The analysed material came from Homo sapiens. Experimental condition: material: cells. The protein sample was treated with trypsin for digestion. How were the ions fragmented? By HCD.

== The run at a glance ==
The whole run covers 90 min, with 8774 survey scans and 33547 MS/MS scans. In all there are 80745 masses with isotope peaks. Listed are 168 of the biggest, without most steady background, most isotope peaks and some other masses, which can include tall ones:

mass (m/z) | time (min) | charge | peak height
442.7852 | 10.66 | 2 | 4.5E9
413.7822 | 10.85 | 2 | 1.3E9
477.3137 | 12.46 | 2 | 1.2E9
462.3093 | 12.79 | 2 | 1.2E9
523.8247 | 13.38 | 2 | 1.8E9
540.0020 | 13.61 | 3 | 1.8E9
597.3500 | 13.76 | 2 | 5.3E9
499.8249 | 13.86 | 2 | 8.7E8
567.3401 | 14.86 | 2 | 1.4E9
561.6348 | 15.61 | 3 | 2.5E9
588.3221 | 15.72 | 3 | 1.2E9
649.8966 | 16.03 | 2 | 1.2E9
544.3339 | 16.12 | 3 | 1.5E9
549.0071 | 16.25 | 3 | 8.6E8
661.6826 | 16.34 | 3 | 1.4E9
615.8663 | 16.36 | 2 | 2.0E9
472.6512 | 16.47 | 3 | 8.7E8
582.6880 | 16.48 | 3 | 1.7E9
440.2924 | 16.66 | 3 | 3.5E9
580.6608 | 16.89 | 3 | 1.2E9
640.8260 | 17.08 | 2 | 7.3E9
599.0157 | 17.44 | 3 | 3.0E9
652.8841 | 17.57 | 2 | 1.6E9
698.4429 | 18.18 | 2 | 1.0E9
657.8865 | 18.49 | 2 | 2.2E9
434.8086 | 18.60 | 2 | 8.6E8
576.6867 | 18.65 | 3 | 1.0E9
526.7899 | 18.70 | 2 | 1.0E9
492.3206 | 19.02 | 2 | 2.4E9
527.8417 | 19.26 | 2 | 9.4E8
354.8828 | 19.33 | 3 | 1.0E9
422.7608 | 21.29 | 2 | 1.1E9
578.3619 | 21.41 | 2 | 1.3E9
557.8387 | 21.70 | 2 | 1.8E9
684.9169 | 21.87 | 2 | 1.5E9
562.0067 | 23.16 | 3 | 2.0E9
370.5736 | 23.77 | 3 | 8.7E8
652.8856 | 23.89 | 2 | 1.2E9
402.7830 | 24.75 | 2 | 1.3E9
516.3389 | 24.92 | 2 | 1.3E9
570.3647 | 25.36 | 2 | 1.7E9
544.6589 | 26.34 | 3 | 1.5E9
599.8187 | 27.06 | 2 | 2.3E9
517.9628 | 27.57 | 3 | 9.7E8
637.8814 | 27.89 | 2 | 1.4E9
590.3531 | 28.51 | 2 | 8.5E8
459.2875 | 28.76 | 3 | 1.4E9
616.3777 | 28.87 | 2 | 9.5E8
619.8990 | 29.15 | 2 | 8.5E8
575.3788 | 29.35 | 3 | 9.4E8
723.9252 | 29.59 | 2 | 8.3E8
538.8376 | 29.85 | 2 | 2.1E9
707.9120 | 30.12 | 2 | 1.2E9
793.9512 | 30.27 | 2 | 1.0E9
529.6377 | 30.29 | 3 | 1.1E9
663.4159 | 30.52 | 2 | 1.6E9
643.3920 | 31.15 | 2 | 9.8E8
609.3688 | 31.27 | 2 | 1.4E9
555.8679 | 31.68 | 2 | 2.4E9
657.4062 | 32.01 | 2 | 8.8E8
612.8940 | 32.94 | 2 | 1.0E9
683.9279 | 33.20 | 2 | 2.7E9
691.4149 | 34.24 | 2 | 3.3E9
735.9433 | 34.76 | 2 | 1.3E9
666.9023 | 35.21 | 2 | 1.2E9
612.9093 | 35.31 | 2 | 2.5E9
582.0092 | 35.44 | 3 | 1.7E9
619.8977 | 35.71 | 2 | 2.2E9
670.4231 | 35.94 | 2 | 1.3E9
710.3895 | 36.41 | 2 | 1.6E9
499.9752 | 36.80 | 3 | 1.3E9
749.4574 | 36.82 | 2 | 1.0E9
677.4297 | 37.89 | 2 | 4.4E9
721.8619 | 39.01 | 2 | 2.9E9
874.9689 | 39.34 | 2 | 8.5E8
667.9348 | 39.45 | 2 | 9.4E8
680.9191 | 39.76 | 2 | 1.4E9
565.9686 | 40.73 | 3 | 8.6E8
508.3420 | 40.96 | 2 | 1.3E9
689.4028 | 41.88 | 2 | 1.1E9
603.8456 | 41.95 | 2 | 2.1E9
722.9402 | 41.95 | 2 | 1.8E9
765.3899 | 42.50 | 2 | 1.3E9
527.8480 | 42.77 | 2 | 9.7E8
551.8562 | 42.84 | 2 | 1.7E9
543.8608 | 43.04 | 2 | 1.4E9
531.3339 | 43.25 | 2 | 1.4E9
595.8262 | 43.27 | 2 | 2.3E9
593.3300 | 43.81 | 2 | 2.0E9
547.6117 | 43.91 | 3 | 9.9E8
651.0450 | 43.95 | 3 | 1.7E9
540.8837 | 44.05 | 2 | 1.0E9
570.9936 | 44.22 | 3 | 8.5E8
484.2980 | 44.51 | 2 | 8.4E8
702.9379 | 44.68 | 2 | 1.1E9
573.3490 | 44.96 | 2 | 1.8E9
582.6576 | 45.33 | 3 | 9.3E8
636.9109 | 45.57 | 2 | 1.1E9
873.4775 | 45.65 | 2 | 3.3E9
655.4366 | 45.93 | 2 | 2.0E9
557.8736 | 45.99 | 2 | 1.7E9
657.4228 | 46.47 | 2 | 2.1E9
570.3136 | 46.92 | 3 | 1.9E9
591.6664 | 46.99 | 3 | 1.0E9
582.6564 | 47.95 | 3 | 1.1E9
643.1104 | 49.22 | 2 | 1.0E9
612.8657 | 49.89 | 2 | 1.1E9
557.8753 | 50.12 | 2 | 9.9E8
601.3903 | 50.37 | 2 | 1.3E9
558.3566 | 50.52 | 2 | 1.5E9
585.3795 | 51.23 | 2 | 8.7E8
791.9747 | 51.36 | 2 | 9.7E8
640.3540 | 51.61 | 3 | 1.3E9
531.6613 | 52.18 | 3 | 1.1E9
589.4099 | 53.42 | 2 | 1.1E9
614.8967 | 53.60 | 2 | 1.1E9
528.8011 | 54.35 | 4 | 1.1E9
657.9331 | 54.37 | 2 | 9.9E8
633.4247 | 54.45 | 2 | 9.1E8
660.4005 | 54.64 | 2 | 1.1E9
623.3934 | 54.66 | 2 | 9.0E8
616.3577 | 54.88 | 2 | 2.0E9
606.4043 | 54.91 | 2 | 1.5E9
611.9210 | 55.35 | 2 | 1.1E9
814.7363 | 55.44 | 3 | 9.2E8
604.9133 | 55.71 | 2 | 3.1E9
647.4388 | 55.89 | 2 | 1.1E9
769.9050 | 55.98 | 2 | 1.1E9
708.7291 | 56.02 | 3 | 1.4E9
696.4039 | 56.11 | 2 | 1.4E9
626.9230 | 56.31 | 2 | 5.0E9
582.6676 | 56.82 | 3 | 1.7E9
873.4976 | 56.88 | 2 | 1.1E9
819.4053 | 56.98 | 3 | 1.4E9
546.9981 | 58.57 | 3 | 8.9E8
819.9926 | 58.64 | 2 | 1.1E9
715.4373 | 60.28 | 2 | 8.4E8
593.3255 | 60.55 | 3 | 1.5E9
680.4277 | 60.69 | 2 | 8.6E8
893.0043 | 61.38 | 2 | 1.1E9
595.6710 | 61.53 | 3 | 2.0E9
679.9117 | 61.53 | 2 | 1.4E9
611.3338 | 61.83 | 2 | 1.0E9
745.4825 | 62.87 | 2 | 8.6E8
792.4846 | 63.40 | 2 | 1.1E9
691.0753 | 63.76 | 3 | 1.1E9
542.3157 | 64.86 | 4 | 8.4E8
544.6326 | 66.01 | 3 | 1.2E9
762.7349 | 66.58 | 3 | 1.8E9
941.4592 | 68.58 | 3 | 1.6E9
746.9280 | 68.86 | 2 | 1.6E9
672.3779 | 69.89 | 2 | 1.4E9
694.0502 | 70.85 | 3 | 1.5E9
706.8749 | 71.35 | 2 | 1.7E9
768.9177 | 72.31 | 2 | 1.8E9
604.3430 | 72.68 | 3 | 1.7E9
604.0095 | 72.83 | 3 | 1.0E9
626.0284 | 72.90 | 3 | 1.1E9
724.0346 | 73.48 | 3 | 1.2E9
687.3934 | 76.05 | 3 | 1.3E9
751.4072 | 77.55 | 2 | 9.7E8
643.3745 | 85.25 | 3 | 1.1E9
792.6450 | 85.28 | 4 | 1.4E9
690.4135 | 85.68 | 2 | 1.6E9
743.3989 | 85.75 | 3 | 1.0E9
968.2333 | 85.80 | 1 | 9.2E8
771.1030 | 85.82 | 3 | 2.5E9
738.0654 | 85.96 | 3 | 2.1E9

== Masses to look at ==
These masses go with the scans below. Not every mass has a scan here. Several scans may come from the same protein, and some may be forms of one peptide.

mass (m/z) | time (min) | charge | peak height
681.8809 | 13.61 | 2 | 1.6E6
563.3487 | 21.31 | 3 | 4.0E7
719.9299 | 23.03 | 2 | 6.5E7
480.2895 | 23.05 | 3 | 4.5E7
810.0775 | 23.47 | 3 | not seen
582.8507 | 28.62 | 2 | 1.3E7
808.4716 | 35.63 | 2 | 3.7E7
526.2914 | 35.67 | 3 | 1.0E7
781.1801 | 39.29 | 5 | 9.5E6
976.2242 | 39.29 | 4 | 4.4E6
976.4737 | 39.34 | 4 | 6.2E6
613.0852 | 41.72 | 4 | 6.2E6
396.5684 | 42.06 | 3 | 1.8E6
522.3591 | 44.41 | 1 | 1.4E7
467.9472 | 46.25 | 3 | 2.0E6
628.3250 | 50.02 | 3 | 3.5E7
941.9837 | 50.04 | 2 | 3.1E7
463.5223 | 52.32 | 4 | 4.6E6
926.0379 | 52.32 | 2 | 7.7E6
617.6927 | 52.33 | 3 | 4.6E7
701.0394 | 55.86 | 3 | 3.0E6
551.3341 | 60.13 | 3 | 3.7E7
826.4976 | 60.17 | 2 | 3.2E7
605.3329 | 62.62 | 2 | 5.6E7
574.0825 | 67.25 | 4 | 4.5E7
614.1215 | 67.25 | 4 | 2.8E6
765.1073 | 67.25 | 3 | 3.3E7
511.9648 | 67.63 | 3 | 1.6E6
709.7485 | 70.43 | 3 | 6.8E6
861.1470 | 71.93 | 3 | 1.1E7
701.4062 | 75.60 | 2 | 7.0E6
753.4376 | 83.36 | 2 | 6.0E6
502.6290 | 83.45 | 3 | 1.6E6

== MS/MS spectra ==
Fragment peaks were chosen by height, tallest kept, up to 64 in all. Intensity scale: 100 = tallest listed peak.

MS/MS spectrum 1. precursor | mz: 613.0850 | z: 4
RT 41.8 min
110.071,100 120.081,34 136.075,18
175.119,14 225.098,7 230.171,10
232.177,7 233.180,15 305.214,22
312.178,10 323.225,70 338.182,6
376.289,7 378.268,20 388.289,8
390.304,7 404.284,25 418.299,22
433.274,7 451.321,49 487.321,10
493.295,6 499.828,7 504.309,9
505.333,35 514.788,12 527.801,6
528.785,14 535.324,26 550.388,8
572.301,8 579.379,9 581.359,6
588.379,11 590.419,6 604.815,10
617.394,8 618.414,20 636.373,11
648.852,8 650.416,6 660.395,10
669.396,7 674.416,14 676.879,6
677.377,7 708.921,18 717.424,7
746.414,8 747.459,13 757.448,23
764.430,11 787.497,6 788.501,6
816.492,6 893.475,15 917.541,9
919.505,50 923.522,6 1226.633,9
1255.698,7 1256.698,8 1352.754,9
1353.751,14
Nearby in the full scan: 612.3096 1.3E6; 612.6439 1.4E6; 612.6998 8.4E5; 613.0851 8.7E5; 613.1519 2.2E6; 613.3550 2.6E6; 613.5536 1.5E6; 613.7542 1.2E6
Matched peaks: 110.071 (H immonium), 451.321 (y1+), 120.081 (F immonium), 535.324 (b2+), 404.284 (b1+), 305.214 (tag ion), 893.475 (b5+), 636.373 (b3+), 588.379 (y2+), 764.430 (b4+), 917.541 (y5+), 746.414 (b4-H2O+), 648.852 (y8++), 717.424 (y3+), 376.289 (a1+), 338.182 (internal HTV), 816.492 (y4+), 527.801 (y6++)
Peptide call: (+304.21)-VMTQEFINQHTVEHK(+304.21)
Match confidence: 99%
From: Zinc finger CCCH domain-containing protein 6 (ZC3H6, P61129)

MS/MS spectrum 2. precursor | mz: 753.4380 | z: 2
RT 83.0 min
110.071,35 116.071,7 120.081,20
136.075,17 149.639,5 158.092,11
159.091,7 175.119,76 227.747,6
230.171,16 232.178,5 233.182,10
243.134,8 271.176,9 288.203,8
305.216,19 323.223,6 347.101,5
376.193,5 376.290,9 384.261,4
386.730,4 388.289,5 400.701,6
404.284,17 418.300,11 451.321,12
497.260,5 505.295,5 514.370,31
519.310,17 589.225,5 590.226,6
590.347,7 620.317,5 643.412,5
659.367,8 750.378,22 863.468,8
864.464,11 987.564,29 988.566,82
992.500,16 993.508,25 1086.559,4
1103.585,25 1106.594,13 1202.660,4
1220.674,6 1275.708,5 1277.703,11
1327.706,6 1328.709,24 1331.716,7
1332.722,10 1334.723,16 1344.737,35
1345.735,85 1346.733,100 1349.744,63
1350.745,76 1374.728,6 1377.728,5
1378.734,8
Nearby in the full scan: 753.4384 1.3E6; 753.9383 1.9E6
Matched peaks: 175.119 (y1+), 514.370 (y4+), 987.564 (y8+), 750.378 (b4+), 305.216 (tag ion), 404.284 (b1+), 519.310 (b2+), 992.500 (b6+), 158.092 (y1-NH3+), 376.290 (a1+), 271.176 (y2-NH3+), 863.468 (b5+), 288.203 (y2+), 590.347 (b3+), 643.412 (y5+), 347.101 (internal DAC(+57.02)), 384.261 (y3-NH3+)
Peptide call: (+304.21)-VDAC(+57.02)LELLIR
Match confidence: 99%
From: Coatomer subunit beta' (COPB2, P35606)

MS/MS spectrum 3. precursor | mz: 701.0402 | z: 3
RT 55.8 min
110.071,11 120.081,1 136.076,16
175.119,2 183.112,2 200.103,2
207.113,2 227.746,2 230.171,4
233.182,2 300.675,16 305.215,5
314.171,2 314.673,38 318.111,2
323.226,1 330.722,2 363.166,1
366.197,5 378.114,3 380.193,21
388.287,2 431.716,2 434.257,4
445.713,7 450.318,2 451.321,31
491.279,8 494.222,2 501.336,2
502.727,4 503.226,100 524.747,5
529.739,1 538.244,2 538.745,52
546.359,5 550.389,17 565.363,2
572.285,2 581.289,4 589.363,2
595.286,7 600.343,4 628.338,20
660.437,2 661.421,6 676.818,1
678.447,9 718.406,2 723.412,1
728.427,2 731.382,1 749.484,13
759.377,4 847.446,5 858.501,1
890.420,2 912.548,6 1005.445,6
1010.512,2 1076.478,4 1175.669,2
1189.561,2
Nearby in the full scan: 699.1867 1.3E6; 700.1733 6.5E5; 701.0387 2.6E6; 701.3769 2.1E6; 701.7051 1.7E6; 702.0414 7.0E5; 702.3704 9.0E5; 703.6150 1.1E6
Matched peaks: 503.226 (b6++), 538.745 (b7++), 314.673 (b3++), 451.321 (y1+), 380.193 (b4++), 628.338 (b3+), 550.389 (y2+), 136.076 (Y immonium), 749.484 (y4+), 110.071 (H immonium), 678.447 (y3+), 491.279 (b2+), 445.713 (b5++), 595.286 (b8++), 661.421 (y3-NH3+), 912.548 (y5+), 1005.445 (b6+), 305.215 (tag ion), 759.377 (b4+), 600.343 (a3+), 434.257 (b1+), 1076.478 (b7+), 378.114 (internal MMD), 318.111 (internal MDA), 494.222 (b6-H2O++), 200.103 (internal AQ), 1189.561 (b8+), 660.437 (y3-H2O+), 890.420 (b5+), 529.739 (b7-H2O++), 731.382 (a4+), 363.166 (internal YAQ), 676.818 (b9++)
Peptide call: (+304.21)-EGHMMDALYAQVK(+304.21)
Match confidence: 99%
From: Partitioning defective 3 homolog (PARD3, Q8TEW0)

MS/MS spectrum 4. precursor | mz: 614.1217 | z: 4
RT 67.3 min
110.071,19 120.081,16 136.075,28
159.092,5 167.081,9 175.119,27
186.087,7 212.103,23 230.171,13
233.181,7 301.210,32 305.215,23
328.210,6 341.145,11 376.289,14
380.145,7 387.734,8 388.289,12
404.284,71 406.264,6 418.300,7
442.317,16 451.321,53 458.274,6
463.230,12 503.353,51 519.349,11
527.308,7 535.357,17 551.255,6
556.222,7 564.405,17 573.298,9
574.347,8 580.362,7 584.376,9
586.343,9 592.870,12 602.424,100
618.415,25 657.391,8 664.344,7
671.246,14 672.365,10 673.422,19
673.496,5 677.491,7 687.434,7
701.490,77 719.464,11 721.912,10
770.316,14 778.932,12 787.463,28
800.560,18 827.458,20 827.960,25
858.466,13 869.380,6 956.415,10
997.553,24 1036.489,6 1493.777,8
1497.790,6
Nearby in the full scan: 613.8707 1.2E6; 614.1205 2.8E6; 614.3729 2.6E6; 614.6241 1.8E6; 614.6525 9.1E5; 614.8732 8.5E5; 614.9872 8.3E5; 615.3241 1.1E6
Matched peaks: 602.424 (b3+), 701.490 (b4+), 404.284 (b1+), 451.321 (y1+), 503.353 (b2+), 827.960 (y8++ iso1), 305.215 (tag ion), 212.103 (internal PN), 827.458 (y8++), 800.560 (b5+), 535.357 (y3++), 442.317 (y2++), 376.289 (a1+), 778.932 (y7++), 592.870 (y4++), 341.145 (internal PNE), 721.912 (y6++), 657.391 (y5++), 673.496 (a4+), 159.092 (W immonium)
Peptide call: (+304.21)-VVVVVPNEEDWK(+304.21)K(+304.21)
Match confidence: 99%
From: Heterogeneous nuclear ribonucleoprotein U-like protein 2 (HNRNPUL2, Q1KMD3)

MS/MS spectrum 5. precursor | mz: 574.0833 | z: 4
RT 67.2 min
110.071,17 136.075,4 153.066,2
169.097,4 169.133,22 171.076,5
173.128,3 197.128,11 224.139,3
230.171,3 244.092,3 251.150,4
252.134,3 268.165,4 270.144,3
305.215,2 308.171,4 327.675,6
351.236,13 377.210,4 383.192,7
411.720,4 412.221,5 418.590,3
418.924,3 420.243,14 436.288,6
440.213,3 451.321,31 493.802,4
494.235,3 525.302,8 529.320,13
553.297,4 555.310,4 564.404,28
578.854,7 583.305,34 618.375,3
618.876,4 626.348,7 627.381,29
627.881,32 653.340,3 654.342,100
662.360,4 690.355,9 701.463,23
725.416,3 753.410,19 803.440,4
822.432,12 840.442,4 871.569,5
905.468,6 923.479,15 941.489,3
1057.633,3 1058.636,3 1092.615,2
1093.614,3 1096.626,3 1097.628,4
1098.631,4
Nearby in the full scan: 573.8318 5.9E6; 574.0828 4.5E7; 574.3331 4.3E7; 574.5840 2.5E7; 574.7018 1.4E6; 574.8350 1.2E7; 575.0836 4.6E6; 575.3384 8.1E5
Matched peaks: 654.342 (b3+), 583.305 (b2+), 627.881 (y9++ iso1), 451.321 (y1+), 627.381 (y9++), 564.404 (y2+), 701.463 (y3+), 169.133 (internal VP-CO), 753.410 (b4+), 110.071 (H immonium), 923.479 (b6-H2O+), 420.243 (b1+), 529.320 (y7++), 351.236 (y3++), 822.432 (b5-H2O+), 197.128 (internal VP), 626.348 (a3+), 383.192 (internal PVAD), 578.854 (y8++), 436.288 (y5++), 871.569 (y5+), 840.442 (b5+), 268.165 (internal PVA), 553.297 (internal PVADGL), 308.171 (internal GLH), 251.150 (internal LH), 136.075 (Y immonium), 555.310 (a2+), 618.876 (y9-H2O++ iso1), 493.802 (y6++), 440.213 (internal PVADG), 618.375 (y9-H2O++), 725.416 (a4+), 941.489 (b6+), 1058.636 (y7+ iso1), 1057.633 (y7+), 418.924 (y9+++ iso1), 418.590 (y9+++), 244.092 (internal ADG), 305.215 (tag ion)
Peptide call: (+304.21)-DYAVSTVPVADGLHLK(+304.21)
Match confidence: 99%
From: N(G),N(G)-dimethylarginine dimethylaminohydrolase 1 (DDAH1, O94760)

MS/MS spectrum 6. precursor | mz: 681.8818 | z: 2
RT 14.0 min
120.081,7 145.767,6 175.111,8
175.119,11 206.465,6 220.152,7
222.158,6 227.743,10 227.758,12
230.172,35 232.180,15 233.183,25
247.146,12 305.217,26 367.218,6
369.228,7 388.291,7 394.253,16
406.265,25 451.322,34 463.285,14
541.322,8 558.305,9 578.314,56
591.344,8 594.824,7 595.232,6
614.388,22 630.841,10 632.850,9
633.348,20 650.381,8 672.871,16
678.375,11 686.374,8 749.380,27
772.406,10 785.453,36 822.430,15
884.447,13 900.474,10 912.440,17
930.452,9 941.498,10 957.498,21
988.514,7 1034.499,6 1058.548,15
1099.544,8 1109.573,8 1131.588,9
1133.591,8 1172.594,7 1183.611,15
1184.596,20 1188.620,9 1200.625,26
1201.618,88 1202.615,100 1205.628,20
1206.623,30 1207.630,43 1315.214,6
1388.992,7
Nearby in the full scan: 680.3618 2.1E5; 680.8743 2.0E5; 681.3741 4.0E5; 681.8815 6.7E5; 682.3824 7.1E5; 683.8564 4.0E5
Matched peaks: 578.314 (b3+), 785.453 (y4+), 451.322 (y1+), 749.380 (b5+), 305.217 (tag ion), 406.265 (b1+), 614.388 (y2+), 957.498 (y6+), 912.440 (b6+), 672.871 (precursor-H2O++), 463.285 (b2+), 884.447 (a6+), 900.474 (y5+)
Peptide call: (+304.21)-TGDGNYK(+304.21)
Match confidence: 98%
From: Stearoyl-CoA desaturase (SCD, O00767)

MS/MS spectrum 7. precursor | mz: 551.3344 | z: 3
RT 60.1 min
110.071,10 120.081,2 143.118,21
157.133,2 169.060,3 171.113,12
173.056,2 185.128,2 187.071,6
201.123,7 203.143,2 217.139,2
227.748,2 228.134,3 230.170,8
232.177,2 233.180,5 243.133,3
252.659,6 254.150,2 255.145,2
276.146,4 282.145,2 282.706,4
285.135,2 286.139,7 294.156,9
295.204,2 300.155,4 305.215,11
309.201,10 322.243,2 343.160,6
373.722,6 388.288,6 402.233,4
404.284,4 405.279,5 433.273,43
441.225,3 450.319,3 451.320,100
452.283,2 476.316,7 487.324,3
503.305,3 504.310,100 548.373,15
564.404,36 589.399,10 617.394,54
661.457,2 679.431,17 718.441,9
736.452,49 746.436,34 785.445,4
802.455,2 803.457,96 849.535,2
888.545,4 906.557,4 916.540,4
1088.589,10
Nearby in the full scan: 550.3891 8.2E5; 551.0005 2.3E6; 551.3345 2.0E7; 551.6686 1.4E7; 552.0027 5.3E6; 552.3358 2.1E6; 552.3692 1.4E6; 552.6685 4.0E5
Matched peaks: 451.320 (y1+), 504.310 (b2+), 803.457 (b5+), 617.394 (b3+), 736.452 (y4+), 433.273 (b1+), 564.404 (y2+), 746.436 (b4+), 143.118 (internal GL-CO), 679.431 (y3+), 171.113 (internal GL), 305.215 (tag ion), 1088.589 (b8+), 589.399 (a3+), 718.441 (y4-H2O+), 476.316 (a2+), 286.139 (internal LGD), 187.071 (internal EG), 343.160 (internal GLGD), 405.279 (a1+), 300.155 (internal LEG), 785.445 (b5-H2O+), 916.540 (b6+), 888.545 (y6-H2O+), 906.557 (y6+), 282.706 (y2++), 228.134 (internal GLG), 243.133 (internal LE), 169.060 (internal EG-H2O), 157.133 (internal AL-CO), 849.535 (y5+), 282.145 (internal LEG-H2O), 173.056 (internal GD), 185.128 (internal AL)
Peptide call: (+304.21)-QALEGLGDLK(+304.21)
Match confidence: 99%
From: Histidine--tRNA ligase, cytoplasmic (HARS1, P12081) (or a close relative)

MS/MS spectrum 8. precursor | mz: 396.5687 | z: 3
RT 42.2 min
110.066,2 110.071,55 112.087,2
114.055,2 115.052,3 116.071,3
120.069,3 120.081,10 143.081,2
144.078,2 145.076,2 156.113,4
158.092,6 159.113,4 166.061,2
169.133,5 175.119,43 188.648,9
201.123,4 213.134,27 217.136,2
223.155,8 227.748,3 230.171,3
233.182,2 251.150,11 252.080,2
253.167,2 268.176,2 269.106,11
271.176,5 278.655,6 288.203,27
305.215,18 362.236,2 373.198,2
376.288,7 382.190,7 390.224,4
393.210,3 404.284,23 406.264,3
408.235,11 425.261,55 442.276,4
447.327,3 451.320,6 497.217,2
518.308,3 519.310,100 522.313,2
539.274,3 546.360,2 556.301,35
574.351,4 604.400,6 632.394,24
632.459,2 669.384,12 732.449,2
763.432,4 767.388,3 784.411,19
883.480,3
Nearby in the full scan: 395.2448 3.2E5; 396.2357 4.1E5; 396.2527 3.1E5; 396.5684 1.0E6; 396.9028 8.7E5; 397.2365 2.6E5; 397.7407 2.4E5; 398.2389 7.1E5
Matched peaks: 519.310 (b2+), 425.261 (y3+), 110.071 (H immonium), 175.119 (y1+), 556.301 (y4+), 288.203 (y2+), 213.134 (y3++), 632.394 (b3+), 404.284 (b1+), 784.411 (y6+), 305.215 (tag ion), 669.384 (y5+), 408.235 (y3-NH3+), 269.106 (internal MH), 251.150 (internal HL), 223.155 (internal HL-CO), 382.190 (internal LMH), 376.288 (a1+), 158.092 (y1-NH3+), 604.400 (a3+), 278.655 (y4++), 271.176 (y2-NH3+), 763.432 (b4+), 539.274 (y4-NH3+), 767.388 (y6-NH3+), 112.087 (R-NH3 immonium), 497.217 (internal DLMH)
Peptide call: (+304.21)-VDLMHLR
Match confidence: 99%
From: Ras-related protein M-Ras (MRAS, O14807)

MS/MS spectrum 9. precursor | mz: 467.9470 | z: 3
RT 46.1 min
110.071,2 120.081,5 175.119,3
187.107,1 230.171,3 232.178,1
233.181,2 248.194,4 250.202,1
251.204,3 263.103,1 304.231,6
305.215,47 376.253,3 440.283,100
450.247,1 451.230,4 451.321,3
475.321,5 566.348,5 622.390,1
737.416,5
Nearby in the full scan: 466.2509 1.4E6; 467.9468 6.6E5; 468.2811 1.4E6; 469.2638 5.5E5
Matched peaks: 305.215 (tag ion), 120.081 (F immonium), 475.321 (b2+), 737.416 (b4+), 566.348 (y2+), 451.321 (y1+), 376.253 (b1+), 622.390 (b3+)
Peptide call: (+304.21)-AVFDVDK(+304.21)
Match confidence: 90%
From: Succinyl-CoA:3-ketoacid coenzyme A transferase 1, mitochondrial (OXCT1, P55809)

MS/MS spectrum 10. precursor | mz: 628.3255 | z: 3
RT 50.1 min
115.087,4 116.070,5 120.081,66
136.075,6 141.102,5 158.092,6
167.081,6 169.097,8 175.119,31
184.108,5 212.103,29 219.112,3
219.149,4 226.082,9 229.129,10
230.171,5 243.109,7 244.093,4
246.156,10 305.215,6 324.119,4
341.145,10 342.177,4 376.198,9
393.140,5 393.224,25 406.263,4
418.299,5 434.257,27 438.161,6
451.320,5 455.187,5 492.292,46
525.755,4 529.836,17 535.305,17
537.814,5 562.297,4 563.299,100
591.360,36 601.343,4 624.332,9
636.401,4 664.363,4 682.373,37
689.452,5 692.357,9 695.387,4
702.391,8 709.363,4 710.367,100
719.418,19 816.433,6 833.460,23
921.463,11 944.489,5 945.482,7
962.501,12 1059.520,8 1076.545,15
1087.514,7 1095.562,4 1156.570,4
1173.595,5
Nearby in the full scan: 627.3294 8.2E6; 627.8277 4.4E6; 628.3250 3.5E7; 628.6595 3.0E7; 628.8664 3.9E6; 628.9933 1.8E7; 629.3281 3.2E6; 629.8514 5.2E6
Matched peaks: 563.299 (b2+), 710.367 (b3+), 120.081 (F immonium), 492.292 (y4+), 682.373 (a3+), 591.360 (y5+), 175.119 (y1+), 212.103 (internal PN), 434.257 (b1+), 393.224 (y3+), 833.460 (y7+), 719.418 (y6+), 535.305 (a2+), 1076.545 (y9+), 962.501 (y8+), 921.463 (b5+), 341.145 (internal PNE), 246.156 (y2+), 229.129 (y2-NH3+), 692.357 (b3-H2O+), 376.198 (y3-NH3+), 226.082 (internal NE-H2O), 1059.520 (y9-NH3+), 702.391 (y6-NH3+), 945.482 (y8-NH3+), 243.109 (internal NQ), 158.092 (y1-NH3+), 816.433 (y7-NH3+), 305.215 (tag ion), 1173.595 (y10+), 944.489 (y8-H2O+), 184.108 (internal PN-CO), 455.187 (internal PNEN), 244.093 (internal NE), 1156.570 (y10-NH3+), 342.177 (internal NQV), 406.263 (a1+), 219.112 (internal FA)
Peptide call: (+304.21)-EEFPNENQVVFAR
Match confidence: 99%
From: Endoplasmic reticulum resident protein 44 (ERP44, Q9BS26)

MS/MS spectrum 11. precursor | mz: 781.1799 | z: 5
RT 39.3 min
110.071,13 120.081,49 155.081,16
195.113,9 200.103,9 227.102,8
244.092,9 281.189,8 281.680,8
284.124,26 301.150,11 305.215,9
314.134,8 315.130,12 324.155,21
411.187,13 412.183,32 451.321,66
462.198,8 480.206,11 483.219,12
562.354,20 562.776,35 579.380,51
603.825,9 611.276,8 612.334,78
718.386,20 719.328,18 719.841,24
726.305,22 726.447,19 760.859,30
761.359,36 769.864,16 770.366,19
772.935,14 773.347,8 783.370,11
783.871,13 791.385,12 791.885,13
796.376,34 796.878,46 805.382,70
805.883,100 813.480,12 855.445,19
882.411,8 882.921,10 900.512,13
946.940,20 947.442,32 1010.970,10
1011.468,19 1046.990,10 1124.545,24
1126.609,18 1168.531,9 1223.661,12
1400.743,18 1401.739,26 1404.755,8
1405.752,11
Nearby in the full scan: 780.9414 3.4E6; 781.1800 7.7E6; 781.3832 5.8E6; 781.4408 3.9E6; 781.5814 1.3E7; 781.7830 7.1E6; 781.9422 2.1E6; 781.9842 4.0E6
Matched peaks: 805.883 (b12++ iso1), 612.334 (y8++), 805.382 (b12++), 451.321 (y1+), 579.380 (y2+), 120.081 (F immonium), 796.878 (b12-H2O++ iso1), 761.359 (b11-H2O++ iso1), 562.776 (b7++), 796.376 (b12-H2O++), 412.183 (internal PGEQ), 947.442 (b15++ iso1), 760.859 (b11-H2O++), 284.124 (internal PGE), 1124.545 (b7+), 324.155 (internal PPE), 718.386 (b3+), 946.940 (b15++), 562.354 (y2-NH3+), 1011.468 (b16++ iso1), 770.366 (b11++ iso1), 855.445 (b4+), 726.447 (y3+), 1126.609 (y7+), 769.864 (b11++), 155.081 (internal GP), 900.512 (y5+), 110.071 (H immonium), 411.187 (internal PDPT), 1223.661 (y8+), 315.130 (internal GEQ), 483.219 (internal PGEQA), 813.480 (y4+), 1010.970 (b16++), 244.092 (internal QD), 195.113 (internal PP), 200.103 (internal QA), 603.825 (y8-NH3++), 305.215 (tag ion), 314.134 (internal DPT), 227.102 (internal PE), 611.276 (internal PGEQAQ), 281.680 (y2-NH3++)
Peptide call: (+304.21)-EFHHGPDPTDTAPGEQAQDVASSPPESSFQK(+304.21)
Match confidence: 99%
From: Endoplasmic reticulum resident protein 44 (ERP44, Q9BS26)

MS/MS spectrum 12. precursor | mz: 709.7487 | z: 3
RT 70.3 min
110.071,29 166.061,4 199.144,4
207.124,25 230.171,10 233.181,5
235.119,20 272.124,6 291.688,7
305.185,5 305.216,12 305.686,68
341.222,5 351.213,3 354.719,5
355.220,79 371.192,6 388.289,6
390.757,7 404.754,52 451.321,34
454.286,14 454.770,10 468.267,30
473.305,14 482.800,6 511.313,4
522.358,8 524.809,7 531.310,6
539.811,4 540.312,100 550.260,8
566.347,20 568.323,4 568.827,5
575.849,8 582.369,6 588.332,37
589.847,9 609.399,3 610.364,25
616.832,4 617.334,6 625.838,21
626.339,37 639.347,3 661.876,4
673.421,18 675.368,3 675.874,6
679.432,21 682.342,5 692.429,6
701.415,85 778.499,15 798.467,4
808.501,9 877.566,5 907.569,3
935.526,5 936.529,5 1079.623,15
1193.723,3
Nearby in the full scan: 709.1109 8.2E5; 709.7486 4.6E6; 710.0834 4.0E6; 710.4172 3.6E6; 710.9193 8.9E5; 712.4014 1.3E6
Matched peaks: 540.312 (y7++), 701.415 (b4+), 588.332 (b3+), 451.321 (y1+), 468.267 (b6++), 110.071 (H immonium), 207.124 (internal PH-CO), 679.432 (y3+), 625.838 (b9++), 566.347 (y2+), 235.119 (internal PH), 673.421 (a4+), 1079.623 (y7+), 778.499 (y4+), 305.216 (tag ion), 550.260 (internal PHISD), 524.809 (b7++), 617.334 (b9-H2O++ iso1), 531.310 (b2+), 936.529 (b6+ iso1), 877.566 (y5+), 568.827 (b8++ iso1), 935.526 (b6+), 616.832 (b9-H2O++), 568.323 (b8++), 199.144 (internal VV), 798.467 (b5+), 675.368 (b10++)
Peptide call: (+304.21)-PEGLPHISDVVLDK(+304.21)
Match confidence: 99%
From: Eukaryotic translation initiation factor 4 gamma 1 (EIF4G1, Q04637)

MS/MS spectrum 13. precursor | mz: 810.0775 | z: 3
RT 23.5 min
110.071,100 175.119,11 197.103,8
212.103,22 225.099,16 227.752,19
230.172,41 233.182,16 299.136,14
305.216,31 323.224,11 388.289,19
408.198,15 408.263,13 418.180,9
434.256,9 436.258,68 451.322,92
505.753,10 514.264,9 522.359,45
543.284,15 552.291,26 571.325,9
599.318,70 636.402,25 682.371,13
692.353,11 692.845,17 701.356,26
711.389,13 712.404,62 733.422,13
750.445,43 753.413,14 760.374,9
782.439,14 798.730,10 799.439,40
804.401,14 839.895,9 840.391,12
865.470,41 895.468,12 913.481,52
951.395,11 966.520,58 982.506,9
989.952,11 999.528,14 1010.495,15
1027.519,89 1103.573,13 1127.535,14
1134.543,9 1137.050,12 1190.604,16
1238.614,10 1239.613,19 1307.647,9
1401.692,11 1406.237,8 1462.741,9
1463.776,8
Matched peaks: 110.071 (H immonium), 451.322 (y1+), 1027.519 (b6+), 599.318 (b2+), 436.258 (b1+), 712.404 (b3+), 966.520 (y6+), 913.481 (b5+), 522.359 (y2+), 750.445 (y4+), 865.470 (y5+), 799.439 (b4+), 305.216 (tag ion), 552.291 (y7++), 701.356 (y10++), 636.402 (y3+), 212.103 (internal NP), 692.845 (y10-NH3++), 225.099 (internal SH), 1190.604 (y8+), 1010.495 (b6-NH3+), 543.284 (y7-H2O++), 299.136 (internal PNS), 804.401 (precursor-NH3+++), 999.528 (a6+), 408.263 (a1+), 733.422 (y4-NH3+), 1103.573 (y7+), 840.391 (b12++ iso1), 895.468 (b5-H2O+), 1401.692 (y10+), 692.353 (y10-H2O++), 1238.614 (b8+), 571.325 (a2+), 839.895 (b12++), 1307.647 (b9-H2O+), 197.103 (internal SH-CO)
Peptide call: (+304.21)-MYLSNNPNSHTDNNAK(+304.21)
Match confidence: 99%
From: Transcription factor AP-2-alpha (TFAP2A, P05549)

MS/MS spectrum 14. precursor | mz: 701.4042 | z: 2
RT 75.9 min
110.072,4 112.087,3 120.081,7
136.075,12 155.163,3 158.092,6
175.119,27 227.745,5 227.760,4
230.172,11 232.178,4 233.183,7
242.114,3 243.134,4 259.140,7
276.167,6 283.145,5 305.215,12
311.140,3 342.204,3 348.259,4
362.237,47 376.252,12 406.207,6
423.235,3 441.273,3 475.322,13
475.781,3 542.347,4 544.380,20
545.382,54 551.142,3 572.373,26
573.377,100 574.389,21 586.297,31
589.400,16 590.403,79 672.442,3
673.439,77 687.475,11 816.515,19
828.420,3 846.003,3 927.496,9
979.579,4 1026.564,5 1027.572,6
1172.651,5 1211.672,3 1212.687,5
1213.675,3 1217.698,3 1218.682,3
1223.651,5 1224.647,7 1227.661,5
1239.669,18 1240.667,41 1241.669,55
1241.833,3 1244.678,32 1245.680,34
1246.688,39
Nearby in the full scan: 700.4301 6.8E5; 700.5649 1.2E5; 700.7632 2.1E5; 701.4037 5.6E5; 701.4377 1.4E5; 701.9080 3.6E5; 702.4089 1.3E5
Matched peaks: 586.297 (y4+), 175.119 (y1+), 574.389 (b3+), 816.515 (b5+), 475.322 (b2+), 136.075 (Y immonium), 305.215 (tag ion), 376.252 (b1+), 687.475 (b4+), 927.496 (y7+), 120.081 (F immonium), 259.140 (y2-NH3+), 158.092 (y1-NH3+), 406.207 (y3-NH3+), 276.167 (y2+), 1027.572 (y8+ iso1), 1026.564 (y8+), 979.579 (b6+), 348.259 (a1+), 112.087 (R-NH3 immonium), 828.420 (y6+), 441.273 (internal VVLE), 423.235 (y3+), 342.204 (internal VLE)
Peptide call: (+304.21)-AVVLEYFTR
Match confidence: 99%
From: Ribonuclease P protein subunit p29 (POP4, O95707)

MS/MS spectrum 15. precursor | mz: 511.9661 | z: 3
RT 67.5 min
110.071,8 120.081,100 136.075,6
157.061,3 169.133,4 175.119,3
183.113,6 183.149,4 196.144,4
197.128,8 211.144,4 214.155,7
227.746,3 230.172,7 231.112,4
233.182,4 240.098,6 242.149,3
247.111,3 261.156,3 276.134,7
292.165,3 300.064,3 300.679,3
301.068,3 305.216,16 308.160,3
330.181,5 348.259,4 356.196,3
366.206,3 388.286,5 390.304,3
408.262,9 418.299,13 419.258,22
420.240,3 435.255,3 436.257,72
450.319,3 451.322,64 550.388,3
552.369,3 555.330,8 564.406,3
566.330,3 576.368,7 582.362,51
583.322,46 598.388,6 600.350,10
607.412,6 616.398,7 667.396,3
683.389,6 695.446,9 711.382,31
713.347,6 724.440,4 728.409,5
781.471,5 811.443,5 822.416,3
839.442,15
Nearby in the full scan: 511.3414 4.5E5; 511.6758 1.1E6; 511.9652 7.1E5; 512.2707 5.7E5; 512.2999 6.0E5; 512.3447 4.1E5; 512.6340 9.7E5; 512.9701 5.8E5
Matched peaks: 120.081 (F immonium), 436.257 (b1+), 451.322 (y1+), 582.362 (y2+), 583.322 (b2+), 711.382 (b3+), 305.216 (tag ion), 839.442 (b4+), 695.446 (y3+), 408.262 (a1+), 555.330 (a2+), 214.155 (internal QL-CO), 276.134 (internal FQ), 683.389 (a3+), 811.443 (a4+), 822.416 (b4-NH3+), 242.149 (internal QL)
Peptide call: (+304.21)-MFQQLMK(+304.21)
Match confidence: 99%
From: Eukaryotic translation initiation factor 4 gamma 1 (EIF4G1, Q04637)

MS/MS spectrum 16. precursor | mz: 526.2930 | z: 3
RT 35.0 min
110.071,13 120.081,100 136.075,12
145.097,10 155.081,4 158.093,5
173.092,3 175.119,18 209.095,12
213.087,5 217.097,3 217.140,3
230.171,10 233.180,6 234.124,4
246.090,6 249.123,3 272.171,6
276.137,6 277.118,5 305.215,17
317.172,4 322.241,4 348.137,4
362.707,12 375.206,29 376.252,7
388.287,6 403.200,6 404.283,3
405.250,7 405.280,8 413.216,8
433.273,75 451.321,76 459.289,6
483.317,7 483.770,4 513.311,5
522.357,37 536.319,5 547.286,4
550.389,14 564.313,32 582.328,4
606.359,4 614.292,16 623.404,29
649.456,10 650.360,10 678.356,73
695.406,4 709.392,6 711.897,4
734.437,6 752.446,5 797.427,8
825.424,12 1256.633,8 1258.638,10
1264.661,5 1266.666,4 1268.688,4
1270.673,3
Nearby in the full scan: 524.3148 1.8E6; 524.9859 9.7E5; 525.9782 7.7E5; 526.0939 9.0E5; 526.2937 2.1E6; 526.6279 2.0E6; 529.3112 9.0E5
Matched peaks: 120.081 (F immonium), 451.321 (y1+), 433.273 (b1+), 678.356 (b3+), 522.357 (y2+), 564.313 (b2+), 623.404 (y3+), 305.215 (tag ion), 825.424 (b4+), 650.360 (a3+), 145.097 (internal TA-CO), 797.427 (a4+), 405.280 (a1+), 246.090 (internal MN), 734.437 (y4-H2O+), 277.118 (internal FE), 752.446 (y4+), 536.319 (a2+), 155.081 (internal TA-H2O), 547.286 (b2-NH3+), 173.092 (internal TA), 249.123 (internal FE-CO)
Peptide call: (+304.21)-QMNFETAK(+304.21)
Match confidence: 99%
From: Non-selective voltage-gated ion channel VDAC1 (VDAC1, P21796)

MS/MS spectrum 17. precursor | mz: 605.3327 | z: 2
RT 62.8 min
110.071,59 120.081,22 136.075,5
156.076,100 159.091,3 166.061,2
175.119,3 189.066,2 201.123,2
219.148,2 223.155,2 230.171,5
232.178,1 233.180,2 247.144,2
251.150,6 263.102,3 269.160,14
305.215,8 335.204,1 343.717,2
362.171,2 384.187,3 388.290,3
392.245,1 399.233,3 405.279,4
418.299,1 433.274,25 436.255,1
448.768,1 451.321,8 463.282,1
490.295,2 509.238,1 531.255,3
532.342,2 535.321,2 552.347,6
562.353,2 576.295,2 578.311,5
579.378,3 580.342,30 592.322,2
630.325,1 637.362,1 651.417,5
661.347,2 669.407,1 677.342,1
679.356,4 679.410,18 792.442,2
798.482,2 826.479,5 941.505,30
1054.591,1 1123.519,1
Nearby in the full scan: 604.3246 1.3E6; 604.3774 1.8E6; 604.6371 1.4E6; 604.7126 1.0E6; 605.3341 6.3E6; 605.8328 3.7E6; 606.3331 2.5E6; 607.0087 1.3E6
Matched peaks: 156.076 (y1+), 110.071 (H immonium), 580.342 (b2+), 941.505 (b5+), 433.274 (b1+), 120.081 (F immonium), 679.410 (b3+), 269.160 (y2+), 305.215 (tag ion), 552.347 (a2+), 251.150 (y2-H2O+), 651.417 (a3+), 826.479 (b4+), 405.279 (a1+), 531.255 (y4+), 384.187 (y3+), 263.102 (internal FD), 219.148 (internal FV-CO), 247.144 (internal FV), 362.171 (internal VFD), 798.482 (a4+), 1054.591 (b6+), 630.325 (y5+), 509.238 (internal FVFD)
Peptide call: (+304.21)-QFVFDLH
Match confidence: 85%
Alternative assignments: (+304.21)-QFVFDIH - 10%
These differ only by I and L, which have the same mass.
From: Endoplasmic reticulum resident protein 44 (ERP44, Q9BS26) (or a close relative)

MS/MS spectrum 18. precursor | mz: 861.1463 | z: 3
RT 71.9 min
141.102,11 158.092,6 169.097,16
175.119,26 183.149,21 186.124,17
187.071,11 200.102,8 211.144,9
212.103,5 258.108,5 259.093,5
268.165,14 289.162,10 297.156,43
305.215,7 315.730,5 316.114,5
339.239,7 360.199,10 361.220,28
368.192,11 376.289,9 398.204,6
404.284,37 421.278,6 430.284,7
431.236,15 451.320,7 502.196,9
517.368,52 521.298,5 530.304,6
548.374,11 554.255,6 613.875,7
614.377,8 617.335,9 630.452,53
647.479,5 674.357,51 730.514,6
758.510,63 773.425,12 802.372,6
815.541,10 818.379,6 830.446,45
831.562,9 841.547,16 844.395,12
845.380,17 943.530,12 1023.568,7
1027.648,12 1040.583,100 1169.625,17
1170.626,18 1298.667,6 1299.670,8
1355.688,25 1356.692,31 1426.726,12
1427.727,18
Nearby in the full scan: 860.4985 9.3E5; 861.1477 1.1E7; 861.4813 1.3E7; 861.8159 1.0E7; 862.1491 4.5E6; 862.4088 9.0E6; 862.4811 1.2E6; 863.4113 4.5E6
Matched peaks: 1040.583 (y12+), 758.510 (b4+), 630.452 (b3+), 517.368 (b2+), 674.357 (y8+), 830.446 (y10+), 297.156 (internal PAQ), 404.284 (b1+), 1356.692 (y15+ iso1), 175.119 (y1+), 1355.688 (y15+), 183.149 (internal PL-CO), 1170.626 (y13+ iso1), 1427.727 (y16+ iso1), 1169.625 (y13+), 169.097 (internal PA), 841.547 (b5-H2O+), 431.236 (y5+), 268.165 (internal PLG), 1027.648 (b7+), 1426.726 (y16+), 773.425 (y9+), 943.530 (y11+), 141.102 (internal PA-CO), 187.071 (internal GE), 368.192 (internal PAQA), 360.199 (y4+), 289.162 (y3+), 376.289 (a1+), 211.144 (internal PL), 617.335 (y7+), 200.102 (internal AQ), 1299.670 (y14+ iso1), 305.215 (tag ion), 730.514 (a4+), 530.304 (y6+), 398.204 (internal QTPA), 1298.667 (y14+), 158.092 (y1-NH3+), 554.255 (internal PAQAGE), 316.114 (internal GEE), 258.108 (internal AGE), 259.093 (internal EE)
Peptide call: (+304.21)-VLLQTPAQAGEEPLGVGSVAAGGR
Match confidence: 99%
From: Histidine--tRNA ligase, cytoplasmic (HARS1, P12081)

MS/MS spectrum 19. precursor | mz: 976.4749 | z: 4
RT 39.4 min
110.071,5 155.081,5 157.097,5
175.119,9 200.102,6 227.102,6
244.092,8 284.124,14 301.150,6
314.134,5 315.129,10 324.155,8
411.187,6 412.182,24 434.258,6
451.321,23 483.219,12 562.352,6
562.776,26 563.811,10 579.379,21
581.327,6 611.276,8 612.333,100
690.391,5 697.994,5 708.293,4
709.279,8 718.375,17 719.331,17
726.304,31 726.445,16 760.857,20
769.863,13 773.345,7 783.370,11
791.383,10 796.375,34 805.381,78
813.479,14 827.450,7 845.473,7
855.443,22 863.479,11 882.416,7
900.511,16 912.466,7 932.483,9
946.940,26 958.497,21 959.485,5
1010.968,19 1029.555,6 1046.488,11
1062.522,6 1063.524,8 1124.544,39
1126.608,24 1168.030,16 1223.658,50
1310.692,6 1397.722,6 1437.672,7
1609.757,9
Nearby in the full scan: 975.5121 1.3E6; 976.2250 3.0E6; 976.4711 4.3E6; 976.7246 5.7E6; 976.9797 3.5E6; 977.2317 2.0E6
Matched peaks: 612.333 (y8++), 805.381 (b12++), 1223.658 (y8+), 1124.544 (b7+), 796.375 (b12-H2O++), 562.776 (b7++), 946.940 (b15++), 412.182 (internal PGEQ), 1126.608 (y7+), 451.321 (y1+), 855.443 (b4+), 579.379 (y2+), 760.857 (b11-H2O++), 1010.968 (b16++), 1168.030 (b19++), 726.445 (y3+), 900.511 (y5+), 813.479 (y4+), 284.124 (internal PGE), 769.863 (b11++), 483.219 (internal PGEQA), 1046.488 (b17++), 315.129 (internal GEQ), 563.811 (y7++), 1609.757 (b12+), 244.092 (internal QD), 611.276 (internal PGEQAQ), 324.155 (internal PPE), 1437.672 (b10+), 882.416 (b14++), 912.466 (b5+), 827.450 (a4+), 434.258 (b1+), 1310.692 (y9+), 411.187 (internal PDPT), 1397.722 (y10+), 200.102 (internal QA), 1029.555 (y6+), 581.327 (b2+), 562.352 (y2-NH3+), 227.102 (internal PE), 155.081 (internal GP), 697.994 (b17+++), 314.134 (internal DPT), 690.391 (a3+), 110.071 (H immonium)
Peptide call: (+304.21)-EFHHGPDPTDTAPGEQAQDVASSPPESSFQK(+304.21) at M+1
Match confidence: 99%
From: Endoplasmic reticulum resident protein 44 (ERP44, Q9BS26)

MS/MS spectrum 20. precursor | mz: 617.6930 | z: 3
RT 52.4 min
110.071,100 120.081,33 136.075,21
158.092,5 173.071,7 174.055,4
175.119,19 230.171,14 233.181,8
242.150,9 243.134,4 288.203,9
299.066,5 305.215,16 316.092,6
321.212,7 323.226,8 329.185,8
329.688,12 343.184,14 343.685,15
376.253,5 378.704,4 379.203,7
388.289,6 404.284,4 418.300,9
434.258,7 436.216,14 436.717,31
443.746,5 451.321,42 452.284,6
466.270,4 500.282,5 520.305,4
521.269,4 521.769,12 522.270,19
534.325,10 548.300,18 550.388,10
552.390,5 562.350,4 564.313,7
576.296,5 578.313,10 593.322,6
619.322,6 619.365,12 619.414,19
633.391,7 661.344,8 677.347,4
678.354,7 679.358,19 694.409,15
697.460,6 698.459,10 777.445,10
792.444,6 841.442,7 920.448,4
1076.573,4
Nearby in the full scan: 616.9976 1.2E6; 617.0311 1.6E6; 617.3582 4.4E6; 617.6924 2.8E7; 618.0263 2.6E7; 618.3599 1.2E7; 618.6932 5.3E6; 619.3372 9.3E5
Matched peaks: 110.071 (H immonium), 451.321 (y1+), 120.081 (F immonium), 548.300 (b2+), 305.215 (tag ion), 436.216 (b5++), 343.184 (b3++), 550.388 (y2+), 434.258 (b1+), 697.460 (y3+), 520.305 (a2+), 378.704 (b4++), 521.269 (b7++)
Peptide call: (+304.21)-ENHADLGIFVK(+304.21)
Match confidence: 99%
From: Partitioning defective 3 homolog (PARD3, Q8TEW0)

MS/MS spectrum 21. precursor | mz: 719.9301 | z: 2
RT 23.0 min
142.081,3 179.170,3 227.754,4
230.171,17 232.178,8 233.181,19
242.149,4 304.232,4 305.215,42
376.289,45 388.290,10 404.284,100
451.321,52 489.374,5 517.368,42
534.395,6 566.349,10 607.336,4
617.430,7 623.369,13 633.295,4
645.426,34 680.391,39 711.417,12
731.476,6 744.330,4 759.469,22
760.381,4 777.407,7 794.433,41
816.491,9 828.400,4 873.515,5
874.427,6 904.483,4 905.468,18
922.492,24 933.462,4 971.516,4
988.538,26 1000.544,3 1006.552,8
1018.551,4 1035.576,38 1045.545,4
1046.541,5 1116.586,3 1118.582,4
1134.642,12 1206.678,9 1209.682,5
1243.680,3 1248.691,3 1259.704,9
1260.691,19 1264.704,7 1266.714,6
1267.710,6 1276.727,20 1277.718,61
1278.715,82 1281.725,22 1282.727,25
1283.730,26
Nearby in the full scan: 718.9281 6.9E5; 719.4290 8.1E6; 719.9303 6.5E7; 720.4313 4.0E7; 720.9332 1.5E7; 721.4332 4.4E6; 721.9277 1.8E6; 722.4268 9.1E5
Matched peaks: 404.284 (b1+), 451.321 (y1+), 376.289 (a1+), 517.368 (b2+), 305.215 (tag ion), 794.433 (y5+), 680.391 (y4+), 1035.576 (y7+), 645.426 (b3+), 988.538 (b7+), 922.492 (y6+), 759.469 (b4+), 905.468 (y6-NH3+), 623.369 (y3+), 711.417 (precursor-NH3++), 566.349 (y2+), 816.491 (b5+), 777.407 (y5-NH3+), 617.430 (a3+), 731.476 (a4+), 873.515 (b6+), 489.374 (a2+), 904.483 (y6-H2O+), 242.149 (internal LQ), 1018.551 (y7-NH3+), 971.516 (b7-NH3+)
Peptide call: (+304.21)-VLQNGGDK(+304.21)
Match confidence: 99%
From: Stearoyl-CoA desaturase (SCD, O00767)

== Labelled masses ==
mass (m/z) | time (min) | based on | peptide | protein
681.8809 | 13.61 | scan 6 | (+304.21)-TGDGNYK(+304.21) | SCD
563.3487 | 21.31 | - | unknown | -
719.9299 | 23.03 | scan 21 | (+304.21)-VLQNGGDK(+304.21) | SCD
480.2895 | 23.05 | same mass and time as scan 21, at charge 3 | (+304.21)-VLQNGGDK(+304.21) | SCD
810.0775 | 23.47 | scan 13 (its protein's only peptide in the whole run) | (+304.21)-MYLSNNPNSHTDNNAK(+304.21) | TFAP2A (rests on one peptide)
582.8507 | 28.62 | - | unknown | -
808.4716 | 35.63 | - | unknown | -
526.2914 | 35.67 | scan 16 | (+304.21)-QMNFETAK(+304.21) | VDAC1
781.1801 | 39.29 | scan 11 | (+304.21)-EFHHGPDPTDTAPGEQAQDVASSPPESSFQK(+304.21) | ERP44
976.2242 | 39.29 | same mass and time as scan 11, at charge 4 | (+304.21)-EFHHGPDPTDTAPGEQAQDVASSPPESSFQK(+304.21) | ERP44
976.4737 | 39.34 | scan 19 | (+304.21)-EFHHGPDPTDTAPGEQAQDVASSPPESSFQK(+304.21) at M+1 | ERP44
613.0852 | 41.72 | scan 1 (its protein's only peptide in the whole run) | (+304.21)-VMTQEFINQHTVEHK(+304.21) | ZC3H6 (rests on one peptide)
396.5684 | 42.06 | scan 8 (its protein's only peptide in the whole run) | (+304.21)-VDLMHLR | MRAS (rests on one peptide)
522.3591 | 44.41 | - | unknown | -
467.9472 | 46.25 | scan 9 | (+304.21)-AVFDVDK(+304.21) | OXCT1
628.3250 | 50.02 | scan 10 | (+304.21)-EEFPNENQVVFAR | ERP44
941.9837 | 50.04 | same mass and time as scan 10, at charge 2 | (+304.21)-EEFPNENQVVFAR | ERP44
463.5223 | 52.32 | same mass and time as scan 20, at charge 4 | (+304.21)-ENHADLGIFVK(+304.21) | PARD3
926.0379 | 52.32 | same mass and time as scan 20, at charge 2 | (+304.21)-ENHADLGIFVK(+304.21) | PARD3
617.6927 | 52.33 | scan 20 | (+304.21)-ENHADLGIFVK(+304.21) | PARD3
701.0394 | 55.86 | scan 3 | (+304.21)-EGHMMDALYAQVK(+304.21) | PARD3
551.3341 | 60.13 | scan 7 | (+304.21)-QALEGLGDLK(+304.21) | HARS1 (or a close relative)
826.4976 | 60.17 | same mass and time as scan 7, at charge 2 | (+304.21)-QALEGLGDLK(+304.21) | HARS1 (or a close relative)
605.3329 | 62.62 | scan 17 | (+304.21)-QFVFDLH | ERP44 (or a close relative)
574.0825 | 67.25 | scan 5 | (+304.21)-DYAVSTVPVADGLHLK(+304.21) | DDAH1
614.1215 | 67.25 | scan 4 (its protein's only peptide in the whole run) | (+304.21)-VVVVVPNEEDWK(+304.21)K(+304.21) | HNRNPUL2 (rests on one peptide)
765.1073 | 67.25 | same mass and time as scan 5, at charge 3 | (+304.21)-DYAVSTVPVADGLHLK(+304.21) | DDAH1
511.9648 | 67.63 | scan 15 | (+304.21)-MFQQLMK(+304.21) | EIF4G1
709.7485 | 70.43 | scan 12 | (+304.21)-PEGLPHISDVVLDK(+304.21) | EIF4G1
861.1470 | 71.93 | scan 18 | (+304.21)-VLLQTPAQAGEEPLGVGSVAAGGR | HARS1
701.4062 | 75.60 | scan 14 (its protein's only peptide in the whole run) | (+304.21)-AVVLEYFTR | POP4 (rests on one peptide)
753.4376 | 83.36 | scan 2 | (+304.21)-VDAC(+57.02)LELLIR | COPB2
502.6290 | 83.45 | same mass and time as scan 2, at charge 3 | (+304.21)-VDAC(+57.02)LELLIR | COPB2

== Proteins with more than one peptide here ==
- Scans 3 and 20: 2 peptides of Partitioning defective 3 homolog (PARD3, Q8TEW0). These scans cover residues 612-622 and 1119-1131 of its 1356 residues.
- Scans 6 and 21: 2 peptides of Stearoyl-CoA desaturase (SCD, O00767). These scans cover residues 27-34 and 351-357 of its 359 residues.
- Scans 7 and 18: 2 peptides of Histidine--tRNA ligase, cytoplasmic (HARS1, P12081). These scans cover residues 294-303 and 339-362 of its 509 residues. 1 of the peptides could also come from a close relative.
- Scans 10, 11, 17 and 19: 3 peptides of Endoplasmic reticulum resident protein 44 (ERP44, Q9BS26). These scans cover residues 77-89, 346-352 and 359-389 of its 406 residues. 1 of the peptides could also come from a close relative.
- Scans 12 and 15: 2 peptides of Eukaryotic translation initiation factor 4 gamma 1 (EIF4G1, Q04637). These scans cover residues 630-643 and 775-781 of its 1599 residues.